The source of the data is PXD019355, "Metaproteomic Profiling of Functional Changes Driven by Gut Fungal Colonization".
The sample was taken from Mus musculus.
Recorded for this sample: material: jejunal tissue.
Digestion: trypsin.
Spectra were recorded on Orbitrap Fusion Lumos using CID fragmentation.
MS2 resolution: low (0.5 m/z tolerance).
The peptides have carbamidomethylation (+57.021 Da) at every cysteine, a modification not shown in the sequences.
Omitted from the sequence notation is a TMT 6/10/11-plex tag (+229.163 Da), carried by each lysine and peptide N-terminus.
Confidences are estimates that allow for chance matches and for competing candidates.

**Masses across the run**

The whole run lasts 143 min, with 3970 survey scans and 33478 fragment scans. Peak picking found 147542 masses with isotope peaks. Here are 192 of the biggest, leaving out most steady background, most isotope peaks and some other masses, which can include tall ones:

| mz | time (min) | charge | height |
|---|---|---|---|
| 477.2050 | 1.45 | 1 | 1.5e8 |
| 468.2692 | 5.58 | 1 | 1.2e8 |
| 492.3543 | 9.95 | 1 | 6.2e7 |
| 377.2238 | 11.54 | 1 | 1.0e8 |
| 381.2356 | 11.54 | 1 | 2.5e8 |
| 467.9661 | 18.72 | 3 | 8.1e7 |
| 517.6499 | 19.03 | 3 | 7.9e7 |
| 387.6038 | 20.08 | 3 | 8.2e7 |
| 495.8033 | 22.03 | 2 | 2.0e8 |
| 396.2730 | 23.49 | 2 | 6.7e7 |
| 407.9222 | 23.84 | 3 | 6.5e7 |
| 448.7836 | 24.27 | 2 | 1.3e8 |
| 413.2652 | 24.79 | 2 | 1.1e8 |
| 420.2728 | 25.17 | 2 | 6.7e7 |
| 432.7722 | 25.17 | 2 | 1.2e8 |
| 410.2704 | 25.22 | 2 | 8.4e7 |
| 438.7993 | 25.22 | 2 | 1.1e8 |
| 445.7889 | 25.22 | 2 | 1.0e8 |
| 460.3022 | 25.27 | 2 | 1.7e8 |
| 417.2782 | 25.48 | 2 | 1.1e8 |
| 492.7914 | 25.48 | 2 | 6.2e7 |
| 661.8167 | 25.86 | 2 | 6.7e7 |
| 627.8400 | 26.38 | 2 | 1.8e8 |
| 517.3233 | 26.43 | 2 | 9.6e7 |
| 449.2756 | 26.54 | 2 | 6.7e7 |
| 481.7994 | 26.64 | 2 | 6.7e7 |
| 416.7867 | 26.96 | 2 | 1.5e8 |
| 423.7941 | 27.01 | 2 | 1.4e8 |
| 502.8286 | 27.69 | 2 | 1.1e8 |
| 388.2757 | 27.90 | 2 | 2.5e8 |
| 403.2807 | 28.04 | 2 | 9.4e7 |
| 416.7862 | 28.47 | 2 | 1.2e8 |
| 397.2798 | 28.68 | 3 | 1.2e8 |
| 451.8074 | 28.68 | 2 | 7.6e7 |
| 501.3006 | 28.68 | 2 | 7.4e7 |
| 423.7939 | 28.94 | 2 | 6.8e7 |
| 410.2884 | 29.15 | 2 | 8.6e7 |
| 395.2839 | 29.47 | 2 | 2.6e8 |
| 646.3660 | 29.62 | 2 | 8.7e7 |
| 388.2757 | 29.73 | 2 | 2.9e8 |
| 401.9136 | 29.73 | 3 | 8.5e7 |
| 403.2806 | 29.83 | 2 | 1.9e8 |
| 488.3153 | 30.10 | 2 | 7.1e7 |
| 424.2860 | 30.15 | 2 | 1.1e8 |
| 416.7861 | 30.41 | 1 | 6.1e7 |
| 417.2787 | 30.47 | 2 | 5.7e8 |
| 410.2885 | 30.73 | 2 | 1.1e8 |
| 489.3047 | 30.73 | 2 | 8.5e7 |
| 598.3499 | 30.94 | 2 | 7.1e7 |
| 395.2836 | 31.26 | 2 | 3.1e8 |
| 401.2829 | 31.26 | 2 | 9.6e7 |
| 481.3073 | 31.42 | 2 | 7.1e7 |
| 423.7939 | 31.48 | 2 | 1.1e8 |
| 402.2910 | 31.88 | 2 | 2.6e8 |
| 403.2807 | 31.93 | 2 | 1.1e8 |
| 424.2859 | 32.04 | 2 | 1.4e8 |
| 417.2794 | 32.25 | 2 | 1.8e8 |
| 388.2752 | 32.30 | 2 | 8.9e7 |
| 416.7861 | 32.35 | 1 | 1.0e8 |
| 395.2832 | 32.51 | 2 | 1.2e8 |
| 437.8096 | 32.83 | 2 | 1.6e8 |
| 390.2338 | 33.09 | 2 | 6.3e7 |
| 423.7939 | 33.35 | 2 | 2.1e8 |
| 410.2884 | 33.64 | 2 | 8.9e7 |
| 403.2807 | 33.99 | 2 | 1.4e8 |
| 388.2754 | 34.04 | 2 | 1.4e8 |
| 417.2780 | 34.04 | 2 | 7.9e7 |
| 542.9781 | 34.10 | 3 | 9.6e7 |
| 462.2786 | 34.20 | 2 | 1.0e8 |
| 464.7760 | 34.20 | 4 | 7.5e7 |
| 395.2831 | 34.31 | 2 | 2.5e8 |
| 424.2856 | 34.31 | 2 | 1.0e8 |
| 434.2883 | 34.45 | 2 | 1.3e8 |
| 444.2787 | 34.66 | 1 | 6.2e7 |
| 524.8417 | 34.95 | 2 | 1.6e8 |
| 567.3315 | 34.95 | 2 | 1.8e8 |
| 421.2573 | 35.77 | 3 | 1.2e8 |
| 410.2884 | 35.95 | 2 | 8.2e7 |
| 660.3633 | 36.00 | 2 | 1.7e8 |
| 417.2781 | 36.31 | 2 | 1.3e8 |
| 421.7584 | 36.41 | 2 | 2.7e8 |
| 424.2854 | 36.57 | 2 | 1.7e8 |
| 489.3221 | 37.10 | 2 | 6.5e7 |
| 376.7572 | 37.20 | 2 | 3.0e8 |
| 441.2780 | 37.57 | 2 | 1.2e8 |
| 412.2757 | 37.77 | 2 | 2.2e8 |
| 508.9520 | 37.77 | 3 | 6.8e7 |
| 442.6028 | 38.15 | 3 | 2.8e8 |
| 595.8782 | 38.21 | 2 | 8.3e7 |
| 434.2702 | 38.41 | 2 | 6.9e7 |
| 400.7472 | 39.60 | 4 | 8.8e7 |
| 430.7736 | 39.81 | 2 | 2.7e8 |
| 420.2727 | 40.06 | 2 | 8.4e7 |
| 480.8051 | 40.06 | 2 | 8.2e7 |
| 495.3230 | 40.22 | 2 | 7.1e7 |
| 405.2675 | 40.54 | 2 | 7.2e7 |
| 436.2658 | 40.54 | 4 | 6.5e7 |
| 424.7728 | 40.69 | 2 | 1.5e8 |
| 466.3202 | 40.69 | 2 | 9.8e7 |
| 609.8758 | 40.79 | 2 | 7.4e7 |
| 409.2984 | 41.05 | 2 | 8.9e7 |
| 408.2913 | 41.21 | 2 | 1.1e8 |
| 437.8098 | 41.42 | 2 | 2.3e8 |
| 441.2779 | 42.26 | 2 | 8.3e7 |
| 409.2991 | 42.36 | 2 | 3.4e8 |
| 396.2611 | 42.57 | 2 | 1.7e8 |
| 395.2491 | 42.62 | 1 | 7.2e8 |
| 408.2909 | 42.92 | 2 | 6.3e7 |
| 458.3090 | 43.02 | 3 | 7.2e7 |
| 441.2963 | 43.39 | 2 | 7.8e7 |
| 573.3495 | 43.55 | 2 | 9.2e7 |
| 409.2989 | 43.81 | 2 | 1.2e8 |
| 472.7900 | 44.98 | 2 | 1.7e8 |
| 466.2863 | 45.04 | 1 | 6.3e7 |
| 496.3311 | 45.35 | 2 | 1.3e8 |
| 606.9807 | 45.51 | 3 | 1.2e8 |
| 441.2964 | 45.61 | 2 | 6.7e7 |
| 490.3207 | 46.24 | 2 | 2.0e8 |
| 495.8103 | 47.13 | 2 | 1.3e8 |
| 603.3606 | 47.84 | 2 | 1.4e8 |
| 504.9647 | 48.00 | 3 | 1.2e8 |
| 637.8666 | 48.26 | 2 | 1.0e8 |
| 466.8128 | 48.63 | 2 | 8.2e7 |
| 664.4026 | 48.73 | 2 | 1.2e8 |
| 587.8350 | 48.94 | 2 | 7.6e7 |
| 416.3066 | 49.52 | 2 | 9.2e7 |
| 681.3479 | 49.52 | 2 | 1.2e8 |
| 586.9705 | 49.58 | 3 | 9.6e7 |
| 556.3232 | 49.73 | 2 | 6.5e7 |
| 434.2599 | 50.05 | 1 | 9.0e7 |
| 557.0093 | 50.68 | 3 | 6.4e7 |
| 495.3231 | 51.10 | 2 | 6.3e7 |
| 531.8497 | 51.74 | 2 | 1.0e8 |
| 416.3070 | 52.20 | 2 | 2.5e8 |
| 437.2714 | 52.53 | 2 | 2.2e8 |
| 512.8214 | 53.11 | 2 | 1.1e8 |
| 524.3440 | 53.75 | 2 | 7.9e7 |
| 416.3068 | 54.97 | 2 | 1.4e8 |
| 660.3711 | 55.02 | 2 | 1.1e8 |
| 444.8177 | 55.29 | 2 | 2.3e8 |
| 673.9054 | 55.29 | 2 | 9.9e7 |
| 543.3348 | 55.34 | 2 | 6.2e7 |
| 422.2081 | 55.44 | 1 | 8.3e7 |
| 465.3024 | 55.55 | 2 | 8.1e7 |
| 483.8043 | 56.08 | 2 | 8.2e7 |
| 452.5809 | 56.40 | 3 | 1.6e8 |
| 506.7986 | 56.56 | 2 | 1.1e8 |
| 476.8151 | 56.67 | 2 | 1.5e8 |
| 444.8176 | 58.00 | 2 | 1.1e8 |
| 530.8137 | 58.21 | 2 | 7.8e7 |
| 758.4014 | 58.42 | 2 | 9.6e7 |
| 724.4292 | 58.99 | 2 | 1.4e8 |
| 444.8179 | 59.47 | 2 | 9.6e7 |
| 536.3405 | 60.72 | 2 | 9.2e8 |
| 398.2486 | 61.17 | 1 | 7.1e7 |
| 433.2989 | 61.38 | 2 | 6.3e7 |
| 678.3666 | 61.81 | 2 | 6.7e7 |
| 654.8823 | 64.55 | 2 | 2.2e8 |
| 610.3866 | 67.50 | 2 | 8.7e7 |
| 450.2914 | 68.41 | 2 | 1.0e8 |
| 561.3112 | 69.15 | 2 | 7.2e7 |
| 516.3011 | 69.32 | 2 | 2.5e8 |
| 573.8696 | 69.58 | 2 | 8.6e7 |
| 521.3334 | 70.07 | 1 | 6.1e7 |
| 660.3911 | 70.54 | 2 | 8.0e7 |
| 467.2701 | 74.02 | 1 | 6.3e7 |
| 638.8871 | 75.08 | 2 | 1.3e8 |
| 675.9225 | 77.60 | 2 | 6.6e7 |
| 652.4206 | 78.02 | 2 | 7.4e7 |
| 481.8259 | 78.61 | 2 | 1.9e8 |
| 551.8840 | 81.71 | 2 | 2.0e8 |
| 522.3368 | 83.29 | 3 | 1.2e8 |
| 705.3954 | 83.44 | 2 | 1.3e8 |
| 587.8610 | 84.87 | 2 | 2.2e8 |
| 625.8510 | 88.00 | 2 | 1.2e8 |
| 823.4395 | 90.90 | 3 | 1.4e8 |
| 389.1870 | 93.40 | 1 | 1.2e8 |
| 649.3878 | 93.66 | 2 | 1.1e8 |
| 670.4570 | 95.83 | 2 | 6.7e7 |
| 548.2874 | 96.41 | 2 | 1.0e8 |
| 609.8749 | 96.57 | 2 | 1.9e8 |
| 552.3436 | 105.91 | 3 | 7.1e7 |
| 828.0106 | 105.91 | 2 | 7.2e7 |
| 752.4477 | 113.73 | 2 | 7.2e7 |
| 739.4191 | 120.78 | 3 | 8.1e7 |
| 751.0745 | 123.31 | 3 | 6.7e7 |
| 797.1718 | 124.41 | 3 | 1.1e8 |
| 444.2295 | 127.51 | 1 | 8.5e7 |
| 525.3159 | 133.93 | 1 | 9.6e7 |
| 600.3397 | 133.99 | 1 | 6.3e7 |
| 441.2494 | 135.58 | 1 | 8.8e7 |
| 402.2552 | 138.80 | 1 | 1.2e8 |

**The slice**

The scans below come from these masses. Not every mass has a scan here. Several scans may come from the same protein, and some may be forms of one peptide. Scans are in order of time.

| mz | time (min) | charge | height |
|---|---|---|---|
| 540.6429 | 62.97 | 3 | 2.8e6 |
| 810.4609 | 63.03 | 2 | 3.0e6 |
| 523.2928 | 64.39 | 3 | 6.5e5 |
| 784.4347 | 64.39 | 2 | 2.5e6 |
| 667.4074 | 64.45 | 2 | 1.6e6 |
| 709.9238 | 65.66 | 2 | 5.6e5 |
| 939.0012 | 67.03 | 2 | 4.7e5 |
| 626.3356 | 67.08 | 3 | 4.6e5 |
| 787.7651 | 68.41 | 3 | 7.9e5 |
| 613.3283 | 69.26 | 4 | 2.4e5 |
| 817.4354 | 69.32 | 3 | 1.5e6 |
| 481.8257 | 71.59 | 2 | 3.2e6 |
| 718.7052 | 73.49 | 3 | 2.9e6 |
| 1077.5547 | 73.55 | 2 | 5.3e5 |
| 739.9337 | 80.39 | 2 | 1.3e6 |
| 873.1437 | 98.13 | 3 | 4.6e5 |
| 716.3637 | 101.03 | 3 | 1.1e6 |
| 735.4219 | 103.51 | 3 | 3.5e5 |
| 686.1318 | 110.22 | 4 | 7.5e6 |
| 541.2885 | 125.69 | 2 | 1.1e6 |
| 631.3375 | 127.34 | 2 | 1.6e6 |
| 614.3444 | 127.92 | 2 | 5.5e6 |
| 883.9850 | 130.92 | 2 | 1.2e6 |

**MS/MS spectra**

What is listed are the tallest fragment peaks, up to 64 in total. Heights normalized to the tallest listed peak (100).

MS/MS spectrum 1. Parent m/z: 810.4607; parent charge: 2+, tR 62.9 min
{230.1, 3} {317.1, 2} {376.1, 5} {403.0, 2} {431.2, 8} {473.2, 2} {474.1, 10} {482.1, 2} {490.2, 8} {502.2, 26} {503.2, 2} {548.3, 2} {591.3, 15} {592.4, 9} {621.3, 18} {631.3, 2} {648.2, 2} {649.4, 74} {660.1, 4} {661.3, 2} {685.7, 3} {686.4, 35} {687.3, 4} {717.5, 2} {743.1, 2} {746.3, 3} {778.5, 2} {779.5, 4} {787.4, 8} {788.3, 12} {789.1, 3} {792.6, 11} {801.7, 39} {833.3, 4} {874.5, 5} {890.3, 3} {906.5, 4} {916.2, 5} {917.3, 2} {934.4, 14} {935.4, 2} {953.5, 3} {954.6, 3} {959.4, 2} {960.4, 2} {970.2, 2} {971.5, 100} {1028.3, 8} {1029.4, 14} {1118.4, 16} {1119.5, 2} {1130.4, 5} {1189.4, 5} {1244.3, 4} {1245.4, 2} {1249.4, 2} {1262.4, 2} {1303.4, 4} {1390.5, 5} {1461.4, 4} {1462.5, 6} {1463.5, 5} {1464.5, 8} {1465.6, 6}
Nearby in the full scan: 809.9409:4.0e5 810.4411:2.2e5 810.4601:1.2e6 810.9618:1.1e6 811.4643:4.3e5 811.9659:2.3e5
Annotation:
m/z 376.1: y1
m/z 490.2: y2
m/z 686.4: y4
m/z 787.4: y5
m/z 874.5: y6
m/z 971.5: y7
m/z 1118.4: y8
m/z 1189.4: y9
m/z 1303.4: y10
m/z 317.1: b1
m/z 431.2: b2
m/z 502.2: b3
m/z 649.4: b4
m/z 746.3: b5
m/z 833.3: b6
m/z 934.4: b7
m/z 1130.4: b9
m/z 473.2: y2-NH3
m/z 953.5: y7-H2O
m/z 916.2: b7-H2O
m/z 403.0: a2
m/z 474.1: a3
m/z 621.3: a4
m/z 906.5: a7
m/z 801.7: precursor-H2O++
m/z 503.2: b3 M+1
m/z 687.3: y4 M+1
m/z 935.4: b7 M+1
m/z 1119.5: y8 M+1
Candidate sequences: {"SNAFPSTPVNK": "99%"}
From: Sucrase-isomaltase, intestinal (Mgam, A0A571BF69)

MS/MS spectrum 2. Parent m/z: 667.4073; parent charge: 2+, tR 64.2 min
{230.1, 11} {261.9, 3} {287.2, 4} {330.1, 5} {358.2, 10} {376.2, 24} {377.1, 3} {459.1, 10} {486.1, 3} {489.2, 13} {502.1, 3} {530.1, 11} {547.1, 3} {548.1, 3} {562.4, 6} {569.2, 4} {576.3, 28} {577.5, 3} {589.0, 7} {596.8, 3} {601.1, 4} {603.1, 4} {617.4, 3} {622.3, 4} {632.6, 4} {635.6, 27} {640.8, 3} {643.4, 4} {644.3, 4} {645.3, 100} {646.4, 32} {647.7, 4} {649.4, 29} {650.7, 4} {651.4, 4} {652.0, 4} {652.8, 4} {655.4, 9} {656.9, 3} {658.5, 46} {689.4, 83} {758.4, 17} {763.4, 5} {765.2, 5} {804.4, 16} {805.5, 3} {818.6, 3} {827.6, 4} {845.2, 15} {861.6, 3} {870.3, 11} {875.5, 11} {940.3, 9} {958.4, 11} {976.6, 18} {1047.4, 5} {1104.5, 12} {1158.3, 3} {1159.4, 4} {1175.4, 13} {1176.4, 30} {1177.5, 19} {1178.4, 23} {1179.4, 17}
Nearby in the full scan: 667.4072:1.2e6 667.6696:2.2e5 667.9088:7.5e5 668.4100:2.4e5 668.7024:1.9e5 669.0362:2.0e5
Annotation:
m/z 376.2: y1
m/z 489.2: y2
m/z 576.3: y3
m/z 689.4: y4
m/z 804.4: y5
m/z 875.5: y6
m/z 976.6: y7
m/z 287.2: b1
m/z 358.2: b2
m/z 459.1: b3
m/z 530.1: b4
m/z 645.3: b5
m/z 758.4: b6
m/z 958.4: b8
m/z 330.1: a2
m/z 617.4: a5
m/z 658.5: precursor-H2O++
m/z 377.1: y1 M+1
m/z 577.5: y3 M+1
m/z 646.4: b5 M+1
m/z 805.5: y5 M+1
Candidate sequences: {"GATADISLK": "99%"}
From: Sucrase-isomaltase, intestinal (Mgam, A0A571BF69)

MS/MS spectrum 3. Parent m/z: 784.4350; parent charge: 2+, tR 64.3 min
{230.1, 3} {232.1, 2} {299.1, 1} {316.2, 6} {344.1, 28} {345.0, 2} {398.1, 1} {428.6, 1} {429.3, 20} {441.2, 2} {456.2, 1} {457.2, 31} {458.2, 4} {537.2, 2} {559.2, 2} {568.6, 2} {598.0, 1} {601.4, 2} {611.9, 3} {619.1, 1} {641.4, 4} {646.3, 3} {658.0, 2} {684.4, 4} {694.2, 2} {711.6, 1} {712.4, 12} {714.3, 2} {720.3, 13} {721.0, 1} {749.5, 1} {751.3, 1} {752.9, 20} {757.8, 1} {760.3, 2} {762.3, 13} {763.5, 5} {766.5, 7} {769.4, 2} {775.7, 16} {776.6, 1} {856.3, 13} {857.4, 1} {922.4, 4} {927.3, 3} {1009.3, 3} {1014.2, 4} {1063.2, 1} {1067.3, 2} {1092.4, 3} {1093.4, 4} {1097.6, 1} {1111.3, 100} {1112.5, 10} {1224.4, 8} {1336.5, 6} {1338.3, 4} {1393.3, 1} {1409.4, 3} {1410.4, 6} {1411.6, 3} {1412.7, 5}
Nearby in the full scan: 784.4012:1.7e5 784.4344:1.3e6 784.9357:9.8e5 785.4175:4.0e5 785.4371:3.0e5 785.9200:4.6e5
Annotation:
m/z 232.1: y2
m/z 559.2: y5
m/z 646.3: y6
m/z 856.3: y8
m/z 927.3: y9
m/z 1014.2: y10
m/z 1111.3: y11
m/z 1224.4: y12
m/z 344.1: b1
m/z 457.2: b2
m/z 641.4: b4
m/z 712.4: b5
m/z 922.4: b7
m/z 1009.3: b8
m/z 1336.5: b11
m/z 441.2: y4-NH3
m/z 537.2: b3-NH3
m/z 1092.4: b9-H2O
m/z 316.2: a1
m/z 429.3: a2
m/z 684.4: a5
m/z 775.7: precursor-H2O++
m/z 857.4: y8 M+1
m/z 1112.5: y11 M+1
Candidate sequences: {"NIPSAPLSTPEGR": "99%"}
From: Sucrase-isomaltase, intestinal (Mgam, A0A571BF69)

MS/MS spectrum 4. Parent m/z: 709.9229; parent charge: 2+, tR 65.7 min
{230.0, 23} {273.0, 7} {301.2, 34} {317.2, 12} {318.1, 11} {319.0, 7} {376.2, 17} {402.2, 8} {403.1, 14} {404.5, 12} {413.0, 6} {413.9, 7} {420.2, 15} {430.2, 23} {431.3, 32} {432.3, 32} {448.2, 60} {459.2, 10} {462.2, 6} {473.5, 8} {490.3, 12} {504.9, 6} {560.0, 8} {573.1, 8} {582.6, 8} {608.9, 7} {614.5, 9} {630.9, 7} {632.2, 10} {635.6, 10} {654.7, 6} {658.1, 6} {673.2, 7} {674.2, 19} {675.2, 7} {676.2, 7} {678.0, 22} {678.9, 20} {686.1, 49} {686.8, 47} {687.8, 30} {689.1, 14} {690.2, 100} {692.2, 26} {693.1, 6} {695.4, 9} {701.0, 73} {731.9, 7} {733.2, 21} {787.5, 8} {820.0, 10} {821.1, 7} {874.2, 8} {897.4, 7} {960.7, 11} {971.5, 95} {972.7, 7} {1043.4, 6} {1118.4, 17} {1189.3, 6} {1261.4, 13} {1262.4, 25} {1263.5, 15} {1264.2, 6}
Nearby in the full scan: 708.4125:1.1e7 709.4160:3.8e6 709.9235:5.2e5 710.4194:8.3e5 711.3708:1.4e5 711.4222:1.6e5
Relative to scan 1, this peptide measures about 201.08 Da lighter. Recurring here: scan 1's y1, y2, y4, y5, y6, y7 and y8. Moved by the same mass: that scan's b3 to 301.2 (b1 here), b4 to 448.2 (b2 here), b6 to 632.2 (b4 here), b7 to 733.2 (b5 here).
Annotation:
m/z 376.2: y1
m/z 490.3: y2
m/z 686.1: y4
m/z 787.5: y5
m/z 874.2: y6
m/z 971.5: y7
m/z 1118.4: y8
m/z 560.0: y8++
m/z 301.2: b1
m/z 448.2: b2
m/z 632.2: b4
m/z 733.2: b5
m/z 1043.4: b8
m/z 430.2: b2-H2O
m/z 273.0: a1
m/z 420.2: a2
m/z 701.0: precursor-H2O++
Candidate sequences: {"AFPSTPVNK": "99%"}
From: Sucrase-isomaltase, intestinal (Mgam, A0A571BF69)

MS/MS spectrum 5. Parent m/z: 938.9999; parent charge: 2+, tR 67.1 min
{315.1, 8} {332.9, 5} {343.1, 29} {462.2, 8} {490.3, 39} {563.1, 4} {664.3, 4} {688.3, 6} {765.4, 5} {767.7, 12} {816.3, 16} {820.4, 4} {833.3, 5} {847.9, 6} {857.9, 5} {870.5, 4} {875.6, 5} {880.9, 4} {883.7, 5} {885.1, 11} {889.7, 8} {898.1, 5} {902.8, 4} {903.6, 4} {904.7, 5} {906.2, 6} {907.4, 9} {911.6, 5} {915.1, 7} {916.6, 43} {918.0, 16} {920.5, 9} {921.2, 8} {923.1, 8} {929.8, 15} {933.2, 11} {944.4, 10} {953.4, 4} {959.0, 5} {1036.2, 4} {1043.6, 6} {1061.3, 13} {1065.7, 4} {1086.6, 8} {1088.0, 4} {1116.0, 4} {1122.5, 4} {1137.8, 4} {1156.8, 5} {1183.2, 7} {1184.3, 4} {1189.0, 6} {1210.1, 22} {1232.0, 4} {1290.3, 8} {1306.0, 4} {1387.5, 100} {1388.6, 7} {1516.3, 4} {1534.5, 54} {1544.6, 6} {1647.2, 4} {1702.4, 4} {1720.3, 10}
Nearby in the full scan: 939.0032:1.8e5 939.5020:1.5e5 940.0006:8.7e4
Annotation:
m/z 332.9: y3
m/z 563.1: y5
m/z 664.3: y6
m/z 933.2: y9
m/z 1061.3: y10
m/z 1290.3: y12
m/z 1387.5: y13
m/z 1534.5: y14
m/z 767.7: y14++
m/z 343.1: b1
m/z 490.3: b2
m/z 688.3: b4
m/z 816.3: b5
m/z 944.4: b6
m/z 1544.6: b12
m/z 915.1: y9-H2O
m/z 315.1: a1
m/z 462.2: a2 or y4
m/z 929.8: precursor-H2O++
m/z 1388.6: y13 M+1
Candidate sequences: {"IFPTQQPATTTEASR": "99%"}
From: Sucrase-isomaltase, intestinal (Mgam, A0A571BF69)

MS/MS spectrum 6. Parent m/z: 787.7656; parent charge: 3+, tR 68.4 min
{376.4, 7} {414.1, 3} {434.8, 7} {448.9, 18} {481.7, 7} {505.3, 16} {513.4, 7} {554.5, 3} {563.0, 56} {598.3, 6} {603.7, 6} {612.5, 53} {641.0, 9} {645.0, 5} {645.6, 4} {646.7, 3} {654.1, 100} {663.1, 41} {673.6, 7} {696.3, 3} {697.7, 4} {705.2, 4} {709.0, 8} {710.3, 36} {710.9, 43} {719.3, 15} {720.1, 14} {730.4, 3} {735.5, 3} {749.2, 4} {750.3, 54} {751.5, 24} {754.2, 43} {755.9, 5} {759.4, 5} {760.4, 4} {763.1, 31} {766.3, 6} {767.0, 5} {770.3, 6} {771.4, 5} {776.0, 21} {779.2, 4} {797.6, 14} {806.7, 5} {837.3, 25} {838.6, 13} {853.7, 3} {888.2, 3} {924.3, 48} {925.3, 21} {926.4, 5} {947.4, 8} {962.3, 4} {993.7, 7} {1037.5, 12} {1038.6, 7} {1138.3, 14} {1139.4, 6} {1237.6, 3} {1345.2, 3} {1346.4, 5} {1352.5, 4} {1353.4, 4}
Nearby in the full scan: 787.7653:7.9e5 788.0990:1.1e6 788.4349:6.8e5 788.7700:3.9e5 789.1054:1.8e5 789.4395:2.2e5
Annotation:
m/z 750.3: y4
m/z 837.3: y5
m/z 924.3: y6
m/z 1037.5: y7
m/z 1237.6: y9
m/z 759.4: b5
m/z 448.9: b6++
m/z 505.3: b7++
m/z 563.0: b8++
m/z 612.5: b9++
m/z 663.1: b10++
m/z 719.3: b11++
m/z 763.1: b12++
m/z 710.3: b11-H2O++
m/z 797.6: b13-H2O++ or b13-NH3++
m/z 751.5: y4 M+1
m/z 925.3: y6 M+1
m/z 1038.6: y7 M+1
Candidate sequences: {"SVTQNHLDVTISSPNYK": "99%"}
From: Sucrase-isomaltase, intestinal (Mgam, A0A571BF69)

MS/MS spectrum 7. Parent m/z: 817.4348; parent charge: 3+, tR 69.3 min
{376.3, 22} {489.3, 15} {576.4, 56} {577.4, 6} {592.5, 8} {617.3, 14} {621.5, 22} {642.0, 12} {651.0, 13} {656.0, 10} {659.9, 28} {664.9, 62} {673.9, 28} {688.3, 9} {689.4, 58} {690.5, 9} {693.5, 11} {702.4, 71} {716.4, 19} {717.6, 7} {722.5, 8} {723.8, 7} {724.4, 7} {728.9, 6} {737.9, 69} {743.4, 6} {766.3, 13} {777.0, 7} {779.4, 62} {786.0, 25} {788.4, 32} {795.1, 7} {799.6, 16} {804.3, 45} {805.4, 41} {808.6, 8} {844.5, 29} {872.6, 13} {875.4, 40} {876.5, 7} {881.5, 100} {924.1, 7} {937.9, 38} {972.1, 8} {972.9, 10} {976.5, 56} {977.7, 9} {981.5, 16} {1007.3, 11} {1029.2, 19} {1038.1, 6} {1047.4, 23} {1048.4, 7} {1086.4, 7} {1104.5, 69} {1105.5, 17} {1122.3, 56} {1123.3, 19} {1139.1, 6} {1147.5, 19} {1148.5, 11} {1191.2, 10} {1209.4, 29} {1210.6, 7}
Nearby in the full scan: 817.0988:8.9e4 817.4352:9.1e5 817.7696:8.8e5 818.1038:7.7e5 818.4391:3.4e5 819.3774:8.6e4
Relative to scan 2, the neutral mass is about 1116.48 Da heavier. Shared peaks include that scan's y1, y2, y3, y4, y5, y6 and y7.
Annotation:
m/z 376.3: y1
m/z 489.3: y2
m/z 576.4: y3
m/z 689.4: y4
m/z 804.3: y5
m/z 875.4: y6
m/z 976.5: y7
m/z 1047.4: y8
m/z 1104.5: y9
m/z 621.5: y10++
m/z 664.9: y11++
m/z 722.5: y12++
m/z 617.3: b4
m/z 716.4: b5
m/z 844.5: b6
m/z 1007.3: b7
m/z 1122.3: b8
m/z 1209.4: b9
m/z 673.9: b10++
m/z 702.4: b11++
m/z 737.9: b12++
m/z 788.4: b13++
m/z 881.5: b15++
m/z 937.9: b16++
m/z 981.5: b17++
m/z 1038.1: b18++
m/z 1086.4: y9-H2O
m/z 728.9: b12-H2O++
m/z 779.4: b13-H2O++
m/z 688.3: a5
m/z 577.4: y3 M+1
m/z 690.5: y4 M+1
m/z 876.5: y6 M+1
m/z 1048.4: y8 M+1
m/z 1105.5: y9 M+1
m/z 1123.3: b8 M+1
m/z 1210.6: b9 M+1
Candidate sequences: {"SVSNVQYDSHGATADISLK": "99%"}
From: Sucrase-isomaltase, intestinal (Mgam, A0A571BF69)

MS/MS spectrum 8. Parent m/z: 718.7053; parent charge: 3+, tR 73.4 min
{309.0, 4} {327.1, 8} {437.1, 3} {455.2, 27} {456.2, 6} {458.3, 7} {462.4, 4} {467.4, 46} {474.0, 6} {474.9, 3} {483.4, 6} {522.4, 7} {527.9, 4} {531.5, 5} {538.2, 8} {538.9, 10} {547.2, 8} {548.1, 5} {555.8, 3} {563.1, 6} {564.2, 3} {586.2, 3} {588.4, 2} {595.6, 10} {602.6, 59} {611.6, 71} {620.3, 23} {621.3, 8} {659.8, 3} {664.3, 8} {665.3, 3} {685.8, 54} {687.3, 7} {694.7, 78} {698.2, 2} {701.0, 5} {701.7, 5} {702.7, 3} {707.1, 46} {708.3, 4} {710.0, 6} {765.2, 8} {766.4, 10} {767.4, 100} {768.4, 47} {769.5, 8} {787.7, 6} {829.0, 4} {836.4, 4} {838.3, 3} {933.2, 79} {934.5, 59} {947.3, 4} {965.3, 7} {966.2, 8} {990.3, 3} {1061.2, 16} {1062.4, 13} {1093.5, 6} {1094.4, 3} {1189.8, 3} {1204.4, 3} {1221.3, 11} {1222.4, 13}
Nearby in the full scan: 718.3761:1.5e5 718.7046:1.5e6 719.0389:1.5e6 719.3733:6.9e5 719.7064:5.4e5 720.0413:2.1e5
Against scan 5, the neutral mass is about 277.11 Da heavier. Shared peaks include scan 5's y5, y6, y9 and y10. Shifted by that mass: scan 5's b1 to 620.3 (b4 here), b2 to 767.4 (b5 here), b4 to 965.3 (b7 here), b5 to 1093.5 (b8 here), b6 to 1221.3 (b9 here).
Annotation:
m/z 563.1: y5
m/z 664.3: y6
m/z 765.2: y7
m/z 933.2: y9
m/z 467.4: y9++
m/z 1061.2: y10
m/z 595.6: y11++
m/z 694.7: y13++
m/z 620.3: b4
m/z 767.4: b5
m/z 965.3: b7
m/z 1093.5: b8
m/z 547.2: b8++
m/z 1221.3: b9
m/z 611.6: b9++
m/z 659.8: b10++
m/z 990.3: b17++
m/z 564.2: y5 M+1
m/z 621.3: b4 M+1
m/z 665.3: y6 M+1
m/z 768.4: b5 M+1
m/z 1094.4: b8 M+1
Candidate sequences: {"GGYIFPTQQPATTTEASR": "99%"}
From: Sucrase-isomaltase, intestinal (Mgam, A0A571BF69)

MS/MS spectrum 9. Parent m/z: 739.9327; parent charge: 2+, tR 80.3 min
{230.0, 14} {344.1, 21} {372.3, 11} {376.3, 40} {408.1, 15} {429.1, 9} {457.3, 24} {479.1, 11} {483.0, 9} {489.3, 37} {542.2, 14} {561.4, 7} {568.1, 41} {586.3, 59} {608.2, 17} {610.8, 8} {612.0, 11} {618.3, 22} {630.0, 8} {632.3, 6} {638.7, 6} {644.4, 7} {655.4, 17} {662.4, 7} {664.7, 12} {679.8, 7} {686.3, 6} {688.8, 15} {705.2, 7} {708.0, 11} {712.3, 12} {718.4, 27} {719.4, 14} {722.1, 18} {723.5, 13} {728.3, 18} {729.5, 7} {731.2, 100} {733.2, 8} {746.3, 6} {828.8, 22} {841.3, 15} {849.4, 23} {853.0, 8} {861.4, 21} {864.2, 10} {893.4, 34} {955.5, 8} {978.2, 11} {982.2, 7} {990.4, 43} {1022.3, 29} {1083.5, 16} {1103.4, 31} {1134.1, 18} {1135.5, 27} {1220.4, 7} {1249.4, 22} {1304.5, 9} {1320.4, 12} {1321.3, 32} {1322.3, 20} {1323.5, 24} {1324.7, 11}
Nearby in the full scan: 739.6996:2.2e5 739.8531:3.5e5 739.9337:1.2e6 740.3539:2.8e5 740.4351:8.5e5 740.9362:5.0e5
Annotation:
m/z 376.3: y1
m/z 489.3: y2
m/z 618.3: y3
m/z 746.3: y4
m/z 893.4: y5
m/z 1022.3: y6
m/z 1135.5: y7
m/z 344.1: b1
m/z 457.3: b2
m/z 586.3: b3
m/z 733.2: b4
m/z 861.4: b5
m/z 990.4: b6
m/z 1103.4: b7
m/z 728.3: y4-H2O
m/z 429.1: a2
m/z 705.2: a4
m/z 568.1: y7++ or b3-H2O
m/z 731.2: precursor-H2O++
m/z 729.5: y4-H2O M+1
Candidate sequences: {"NLEFQEIK": "99%"}
From: Sucrase-isomaltase, intestinal (Mgam, A0A571BF69)

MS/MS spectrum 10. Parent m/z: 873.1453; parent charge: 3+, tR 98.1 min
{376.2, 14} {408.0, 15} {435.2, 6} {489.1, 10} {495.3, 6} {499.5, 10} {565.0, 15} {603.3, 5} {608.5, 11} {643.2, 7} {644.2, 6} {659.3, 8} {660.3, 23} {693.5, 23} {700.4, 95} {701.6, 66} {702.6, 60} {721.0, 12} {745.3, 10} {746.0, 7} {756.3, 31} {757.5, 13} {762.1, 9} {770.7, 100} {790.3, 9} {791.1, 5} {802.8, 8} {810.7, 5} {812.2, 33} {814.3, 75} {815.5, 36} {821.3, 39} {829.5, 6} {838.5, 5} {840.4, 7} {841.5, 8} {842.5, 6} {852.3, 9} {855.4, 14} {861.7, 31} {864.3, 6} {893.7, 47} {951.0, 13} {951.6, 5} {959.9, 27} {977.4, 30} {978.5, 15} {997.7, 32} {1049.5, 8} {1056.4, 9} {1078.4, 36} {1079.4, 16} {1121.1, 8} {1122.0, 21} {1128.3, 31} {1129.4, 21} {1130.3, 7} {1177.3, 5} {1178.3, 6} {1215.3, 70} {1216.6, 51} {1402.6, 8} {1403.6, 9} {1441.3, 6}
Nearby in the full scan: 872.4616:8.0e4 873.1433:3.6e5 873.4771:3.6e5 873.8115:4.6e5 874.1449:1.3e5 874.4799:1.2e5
Annotation:
m/z 376.2: y1
m/z 489.1: y2
m/z 603.3: y3
m/z 700.4: y4
m/z 814.3: y5
m/z 408.0: y5++
m/z 977.4: y6
m/z 1078.4: y7
m/z 1402.6: y10
m/z 701.6: y10++
m/z 745.3: y11++
m/z 810.7: y12++
m/z 643.2: b4
m/z 756.3: b5
m/z 1128.3: b8
m/z 1215.3: b9
m/z 608.5: b9++
m/z 721.0: b11++
m/z 770.7: b12++
m/z 821.3: b13++
m/z 959.9: b15++
m/z 852.3: b6-NH3
m/z 893.7: b14-H2O++
m/z 757.5: b5 M+1
m/z 815.5: y5 M+1
m/z 978.5: y6 M+1
m/z 1079.4: y7 M+1
m/z 1129.4: b8 M+1
Candidate sequences: {"QNGNLLQMSPQVTYNPNLK": "99%"}
From: Sucrase-isomaltase, intestinal (Mgam, A0A571BF69)

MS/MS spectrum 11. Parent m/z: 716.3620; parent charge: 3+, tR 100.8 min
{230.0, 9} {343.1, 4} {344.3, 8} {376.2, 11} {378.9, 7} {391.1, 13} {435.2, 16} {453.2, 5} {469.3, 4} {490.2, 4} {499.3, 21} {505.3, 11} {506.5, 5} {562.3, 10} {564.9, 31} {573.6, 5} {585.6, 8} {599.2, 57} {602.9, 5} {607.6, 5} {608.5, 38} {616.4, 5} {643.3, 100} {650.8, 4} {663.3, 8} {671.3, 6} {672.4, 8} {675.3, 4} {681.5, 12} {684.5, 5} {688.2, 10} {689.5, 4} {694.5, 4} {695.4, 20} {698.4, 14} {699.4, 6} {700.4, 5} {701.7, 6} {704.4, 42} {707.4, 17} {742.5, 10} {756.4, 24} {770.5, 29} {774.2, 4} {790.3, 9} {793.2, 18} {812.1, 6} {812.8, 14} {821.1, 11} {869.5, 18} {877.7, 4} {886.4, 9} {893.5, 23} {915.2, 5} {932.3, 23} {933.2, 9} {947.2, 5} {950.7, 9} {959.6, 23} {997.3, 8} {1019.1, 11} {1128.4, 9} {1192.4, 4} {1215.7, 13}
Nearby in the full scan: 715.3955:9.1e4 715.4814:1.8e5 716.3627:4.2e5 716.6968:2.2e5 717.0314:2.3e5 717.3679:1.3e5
Compared with scan 10, the neutral mass is about 470.35 Da lighter. Recurring here: that scan's b4, b5, b9, b12++, b13++ and b15++. Shifted by that mass: scan 10's y4 to 230.0 (y2 here), y5 to 344.3 (y3 here), y10 to 932.3 (y8 here).
Annotation:
m/z 230.0: y2
m/z 344.3: y3
m/z 707.4: y6
m/z 932.3: y8
m/z 643.3: b4
m/z 756.4: b5
m/z 869.5: b6
m/z 499.3: b7++
m/z 564.9: b8++
m/z 1215.7: b9
m/z 770.5: b12++
m/z 821.1: b13++
m/z 959.6: b15++
m/z 490.2: y4-NH3
m/z 599.2: b9-H2O++
m/z 812.1: b13-H2O++
m/z 893.5: b14-H2O++
m/z 950.7: b15-H2O++
m/z 608.5: b9++ or y5
m/z 933.2: y8 M+1
Candidate sequences: {"QNGNLLQMSPQVTYNPN": "99%"}
From: Sucrase-isomaltase, intestinal (Mgam, A0A571BF69)

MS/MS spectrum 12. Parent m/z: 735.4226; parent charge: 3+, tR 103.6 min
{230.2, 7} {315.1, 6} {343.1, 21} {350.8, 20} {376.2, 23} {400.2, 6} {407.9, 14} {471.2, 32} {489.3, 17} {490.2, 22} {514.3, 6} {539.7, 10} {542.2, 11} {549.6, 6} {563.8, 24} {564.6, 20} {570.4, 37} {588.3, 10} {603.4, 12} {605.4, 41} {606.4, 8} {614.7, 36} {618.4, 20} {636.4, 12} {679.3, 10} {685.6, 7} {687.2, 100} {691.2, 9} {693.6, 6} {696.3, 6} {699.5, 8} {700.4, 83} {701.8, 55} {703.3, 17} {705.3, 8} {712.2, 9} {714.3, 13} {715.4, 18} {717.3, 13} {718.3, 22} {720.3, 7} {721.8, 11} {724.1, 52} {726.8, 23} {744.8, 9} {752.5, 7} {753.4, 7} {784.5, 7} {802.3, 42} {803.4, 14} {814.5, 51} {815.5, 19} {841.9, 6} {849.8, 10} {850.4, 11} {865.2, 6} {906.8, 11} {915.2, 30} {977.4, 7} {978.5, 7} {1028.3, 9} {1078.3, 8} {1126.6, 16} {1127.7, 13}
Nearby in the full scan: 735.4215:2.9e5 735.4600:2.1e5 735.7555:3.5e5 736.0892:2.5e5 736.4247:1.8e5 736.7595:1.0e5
Relative to scan 10, the neutral mass is about 413.17 Da lighter. Shared peaks include scan 10's y1, y2, y3, y4, y5, y5++, y6 and y10++. Shifted by that mass, divided by the ion's charge: scan 10's b5 to 343.1 (b1 here), b8 to 715.4 (b4 here), b9 to 802.3 (b5 here), b11++ to 514.3 (b7++ here), b12++ to 563.8 (b8++ here).
Annotation:
m/z 376.2: y1
m/z 489.3: y2
m/z 603.4: y3
m/z 700.4: y4
m/z 350.8: y4++
m/z 814.5: y5
m/z 407.9: y5++
m/z 977.4: y6
m/z 539.7: y7++
m/z 701.8: y10++
m/z 343.1: b1
m/z 715.4: b4
m/z 802.3: b5
m/z 514.3: b7++
m/z 1126.6: b8
m/z 563.8: b8++
m/z 614.7: b9++
m/z 696.3: b10++
m/z 915.2: b14++
m/z 471.2: y2-H2O
m/z 784.5: b5-H2O
m/z 605.4: b9-H2O++
m/z 315.1: a1
m/z 803.4: b5 M+1
m/z 815.5: y5 M+1
m/z 1127.7: b8 M+1
Candidate sequences: {"LLQMSPQVTYNPNLK": "99%"}
From: Sucrase-isomaltase, intestinal (Mgam, A0A571BF69)

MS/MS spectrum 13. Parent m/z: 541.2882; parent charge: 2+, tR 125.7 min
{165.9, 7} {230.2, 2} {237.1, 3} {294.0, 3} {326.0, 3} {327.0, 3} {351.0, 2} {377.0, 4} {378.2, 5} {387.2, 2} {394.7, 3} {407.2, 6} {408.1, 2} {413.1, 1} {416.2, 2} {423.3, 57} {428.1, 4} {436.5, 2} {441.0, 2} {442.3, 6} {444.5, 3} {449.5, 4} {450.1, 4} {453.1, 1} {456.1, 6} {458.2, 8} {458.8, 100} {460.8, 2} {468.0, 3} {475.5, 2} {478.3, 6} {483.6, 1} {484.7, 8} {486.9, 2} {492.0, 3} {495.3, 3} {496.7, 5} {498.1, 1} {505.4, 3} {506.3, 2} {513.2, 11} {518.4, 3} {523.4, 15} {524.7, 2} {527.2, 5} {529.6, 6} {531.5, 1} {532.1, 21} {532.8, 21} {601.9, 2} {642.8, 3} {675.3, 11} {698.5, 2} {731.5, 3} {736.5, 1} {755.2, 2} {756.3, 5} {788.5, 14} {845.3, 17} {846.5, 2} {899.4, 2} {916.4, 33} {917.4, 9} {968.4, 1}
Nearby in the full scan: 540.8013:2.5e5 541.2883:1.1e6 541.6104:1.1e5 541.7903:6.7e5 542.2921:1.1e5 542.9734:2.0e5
Annotation:
m/z 165.9: y1
m/z 237.1: y2
m/z 294.0: y3
m/z 407.2: y4
m/z 416.2: b1
m/z 675.3: b3
m/z 788.5: b4
m/z 845.3: b5
m/z 916.4: b6
m/z 899.4: b6-NH3
m/z 532.1: precursor-H2O++
m/z 408.1: y4 M+1
m/z 846.5: b5 M+1
m/z 917.4: b6 M+1
Candidate sequences: {"WMQLGAF": "98%"}
From: Sucrase-isomaltase, intestinal (Mgam, A0A571BF69)

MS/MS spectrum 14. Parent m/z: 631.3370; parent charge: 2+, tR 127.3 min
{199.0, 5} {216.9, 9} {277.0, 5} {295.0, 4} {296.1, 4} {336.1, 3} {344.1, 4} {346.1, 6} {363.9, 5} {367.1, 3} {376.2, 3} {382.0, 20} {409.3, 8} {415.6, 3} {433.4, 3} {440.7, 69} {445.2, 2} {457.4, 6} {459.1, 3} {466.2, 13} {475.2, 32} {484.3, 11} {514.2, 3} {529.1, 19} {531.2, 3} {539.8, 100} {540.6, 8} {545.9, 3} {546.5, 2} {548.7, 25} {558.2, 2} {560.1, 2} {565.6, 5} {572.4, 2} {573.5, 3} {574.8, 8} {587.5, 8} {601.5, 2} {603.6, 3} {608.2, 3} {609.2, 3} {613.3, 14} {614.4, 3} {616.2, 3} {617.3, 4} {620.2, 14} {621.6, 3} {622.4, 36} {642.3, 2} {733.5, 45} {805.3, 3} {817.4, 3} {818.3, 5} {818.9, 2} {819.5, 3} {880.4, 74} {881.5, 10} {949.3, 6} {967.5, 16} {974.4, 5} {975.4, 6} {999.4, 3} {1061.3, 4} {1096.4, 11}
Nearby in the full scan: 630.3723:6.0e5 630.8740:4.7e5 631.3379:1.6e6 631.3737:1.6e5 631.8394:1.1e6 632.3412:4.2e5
Annotation:
m/z 295.0: y2
m/z 382.0: y3
m/z 529.1: y4
m/z 642.3: y5
m/z 805.3: y6
m/z 344.1: b1
m/z 620.2: b3
m/z 733.5: b4
m/z 880.4: b5
m/z 967.5: b6
m/z 1096.4: b7
m/z 277.0: y2-H2O
m/z 949.3: b6-H2O
m/z 622.4: precursor-H2O++
m/z 881.5: b5 M+1
Candidate sequences: {"NIYLFSEF": "99%"}
From: Sucrase-isomaltase, intestinal (Mgam, A0A571BF69)

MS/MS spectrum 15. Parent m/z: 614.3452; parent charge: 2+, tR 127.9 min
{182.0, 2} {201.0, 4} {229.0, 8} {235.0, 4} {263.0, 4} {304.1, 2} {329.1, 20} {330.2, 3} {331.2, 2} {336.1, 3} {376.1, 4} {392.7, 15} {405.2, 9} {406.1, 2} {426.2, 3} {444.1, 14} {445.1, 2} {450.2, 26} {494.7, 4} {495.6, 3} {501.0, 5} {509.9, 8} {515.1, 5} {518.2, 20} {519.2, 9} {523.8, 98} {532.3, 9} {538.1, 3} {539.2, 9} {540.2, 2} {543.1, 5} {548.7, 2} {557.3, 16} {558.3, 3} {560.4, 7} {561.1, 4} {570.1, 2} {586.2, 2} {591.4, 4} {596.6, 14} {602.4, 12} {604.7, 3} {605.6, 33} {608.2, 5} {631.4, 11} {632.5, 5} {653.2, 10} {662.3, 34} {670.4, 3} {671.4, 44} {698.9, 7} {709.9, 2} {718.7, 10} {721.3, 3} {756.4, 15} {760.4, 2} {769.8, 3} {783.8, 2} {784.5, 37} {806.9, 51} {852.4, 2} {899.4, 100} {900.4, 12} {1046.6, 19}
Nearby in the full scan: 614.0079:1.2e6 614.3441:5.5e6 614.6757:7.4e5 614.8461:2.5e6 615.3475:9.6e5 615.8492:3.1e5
Annotation:
m/z 182.0: y1
m/z 329.1: y2
m/z 444.1: y3
m/z 557.3: y4
m/z 670.4: y5
m/z 558.3: b4
m/z 671.4: b5
m/z 899.4: b7
m/z 1046.6: b8
m/z 539.2: y4-H2O
m/z 784.5: b6 or y7
m/z 605.6: precursor-H2O++
m/z 445.1: y3 M+1
m/z 900.4: b7 M+1
Candidate sequences: {"TIGGILDFY": "99%"}
From: Sucrase-isomaltase, intestinal (Mgam, A0A571BF69)

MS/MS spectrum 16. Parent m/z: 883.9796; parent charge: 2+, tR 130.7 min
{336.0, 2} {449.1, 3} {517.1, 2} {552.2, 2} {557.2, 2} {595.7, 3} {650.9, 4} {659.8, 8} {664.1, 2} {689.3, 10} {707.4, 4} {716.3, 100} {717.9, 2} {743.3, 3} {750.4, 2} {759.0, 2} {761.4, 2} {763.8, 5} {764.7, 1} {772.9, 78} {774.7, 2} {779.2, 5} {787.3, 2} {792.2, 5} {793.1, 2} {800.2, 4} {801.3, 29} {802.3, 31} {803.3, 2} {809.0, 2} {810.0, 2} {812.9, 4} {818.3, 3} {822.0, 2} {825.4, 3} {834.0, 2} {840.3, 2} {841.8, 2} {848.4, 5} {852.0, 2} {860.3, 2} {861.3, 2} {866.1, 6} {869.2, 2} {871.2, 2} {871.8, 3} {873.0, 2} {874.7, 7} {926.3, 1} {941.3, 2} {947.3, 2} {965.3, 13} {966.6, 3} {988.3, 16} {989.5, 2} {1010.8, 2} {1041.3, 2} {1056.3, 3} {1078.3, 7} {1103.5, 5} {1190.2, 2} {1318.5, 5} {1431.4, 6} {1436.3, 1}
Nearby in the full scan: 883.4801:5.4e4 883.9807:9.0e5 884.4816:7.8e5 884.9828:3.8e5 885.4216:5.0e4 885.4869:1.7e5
Annotation:
m/z 336.0: y3
m/z 449.1: y4
m/z 664.1: y6
m/z 779.2: y7
m/z 965.3: y8
m/z 689.3: b5
m/z 802.3: b6
m/z 988.3: b7
m/z 1103.5: b8
m/z 947.3: y8-H2O
m/z 803.3: b6 M+1
m/z 989.5: b7 M+1
Candidate sequences: {"TTGTVIWDSQLLGF": "99%"}
From: Sucrase-isomaltase, intestinal (Mgam, A0A571BF69)

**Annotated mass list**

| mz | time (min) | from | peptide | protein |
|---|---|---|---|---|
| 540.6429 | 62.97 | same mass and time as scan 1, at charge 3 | SNAFPSTPVNK | Mgam |
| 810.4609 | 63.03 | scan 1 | SNAFPSTPVNK | Mgam |
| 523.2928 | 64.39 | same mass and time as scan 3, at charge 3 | NIPSAPLSTPEGR | Mgam |
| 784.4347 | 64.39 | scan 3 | NIPSAPLSTPEGR | Mgam |
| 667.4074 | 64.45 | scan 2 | GATADISLK | Mgam |
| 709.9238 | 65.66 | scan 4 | AFPSTPVNK | Mgam |
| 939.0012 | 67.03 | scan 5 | IFPTQQPATTTEASR | Mgam |
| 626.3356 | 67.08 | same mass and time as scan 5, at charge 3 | IFPTQQPATTTEASR | Mgam |
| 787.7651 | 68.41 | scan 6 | SVTQNHLDVTISSPNYK | Mgam |
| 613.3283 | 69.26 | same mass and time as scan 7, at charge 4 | SVSNVQYDSHGATADISLK | Mgam |
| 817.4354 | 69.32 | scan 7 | SVSNVQYDSHGATADISLK | Mgam |
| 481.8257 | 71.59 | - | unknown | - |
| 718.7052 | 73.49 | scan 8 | GGYIFPTQQPATTTEASR | Mgam |
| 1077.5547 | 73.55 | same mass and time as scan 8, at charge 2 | GGYIFPTQQPATTTEASR | Mgam |
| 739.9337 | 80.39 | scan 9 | NLEFQEIK | Mgam |
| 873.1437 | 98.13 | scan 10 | QNGNLLQMSPQVTYNPNLK | Mgam |
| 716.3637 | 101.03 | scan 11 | QNGNLLQMSPQVTYNPN | Mgam |
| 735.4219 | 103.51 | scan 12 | LLQMSPQVTYNPNLK | Mgam |
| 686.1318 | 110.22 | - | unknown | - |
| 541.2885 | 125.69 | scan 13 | WMQLGAF | Mgam |
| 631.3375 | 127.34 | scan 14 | NIYLFSEF | Mgam |
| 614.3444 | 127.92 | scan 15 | TIGGILDFY | Mgam |
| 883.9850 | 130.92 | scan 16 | TTGTVIWDSQLLGF | Mgam |

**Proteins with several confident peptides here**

- Scans 1, 2, 3, 4, 5, 6, 7, 8, 9, 10, 11, 12, 13, 14, 15 and 16: 16 peptides of Sucrase-isomaltase, intestinal (Mgam, A0A571BF69). These scans cover residues 647-653, 791-808, 842-866, 870-877, 891-909, 978-996, 1001-1011, 1043-1055, 1074-1087 and 1181-1189 of its 3616 residues.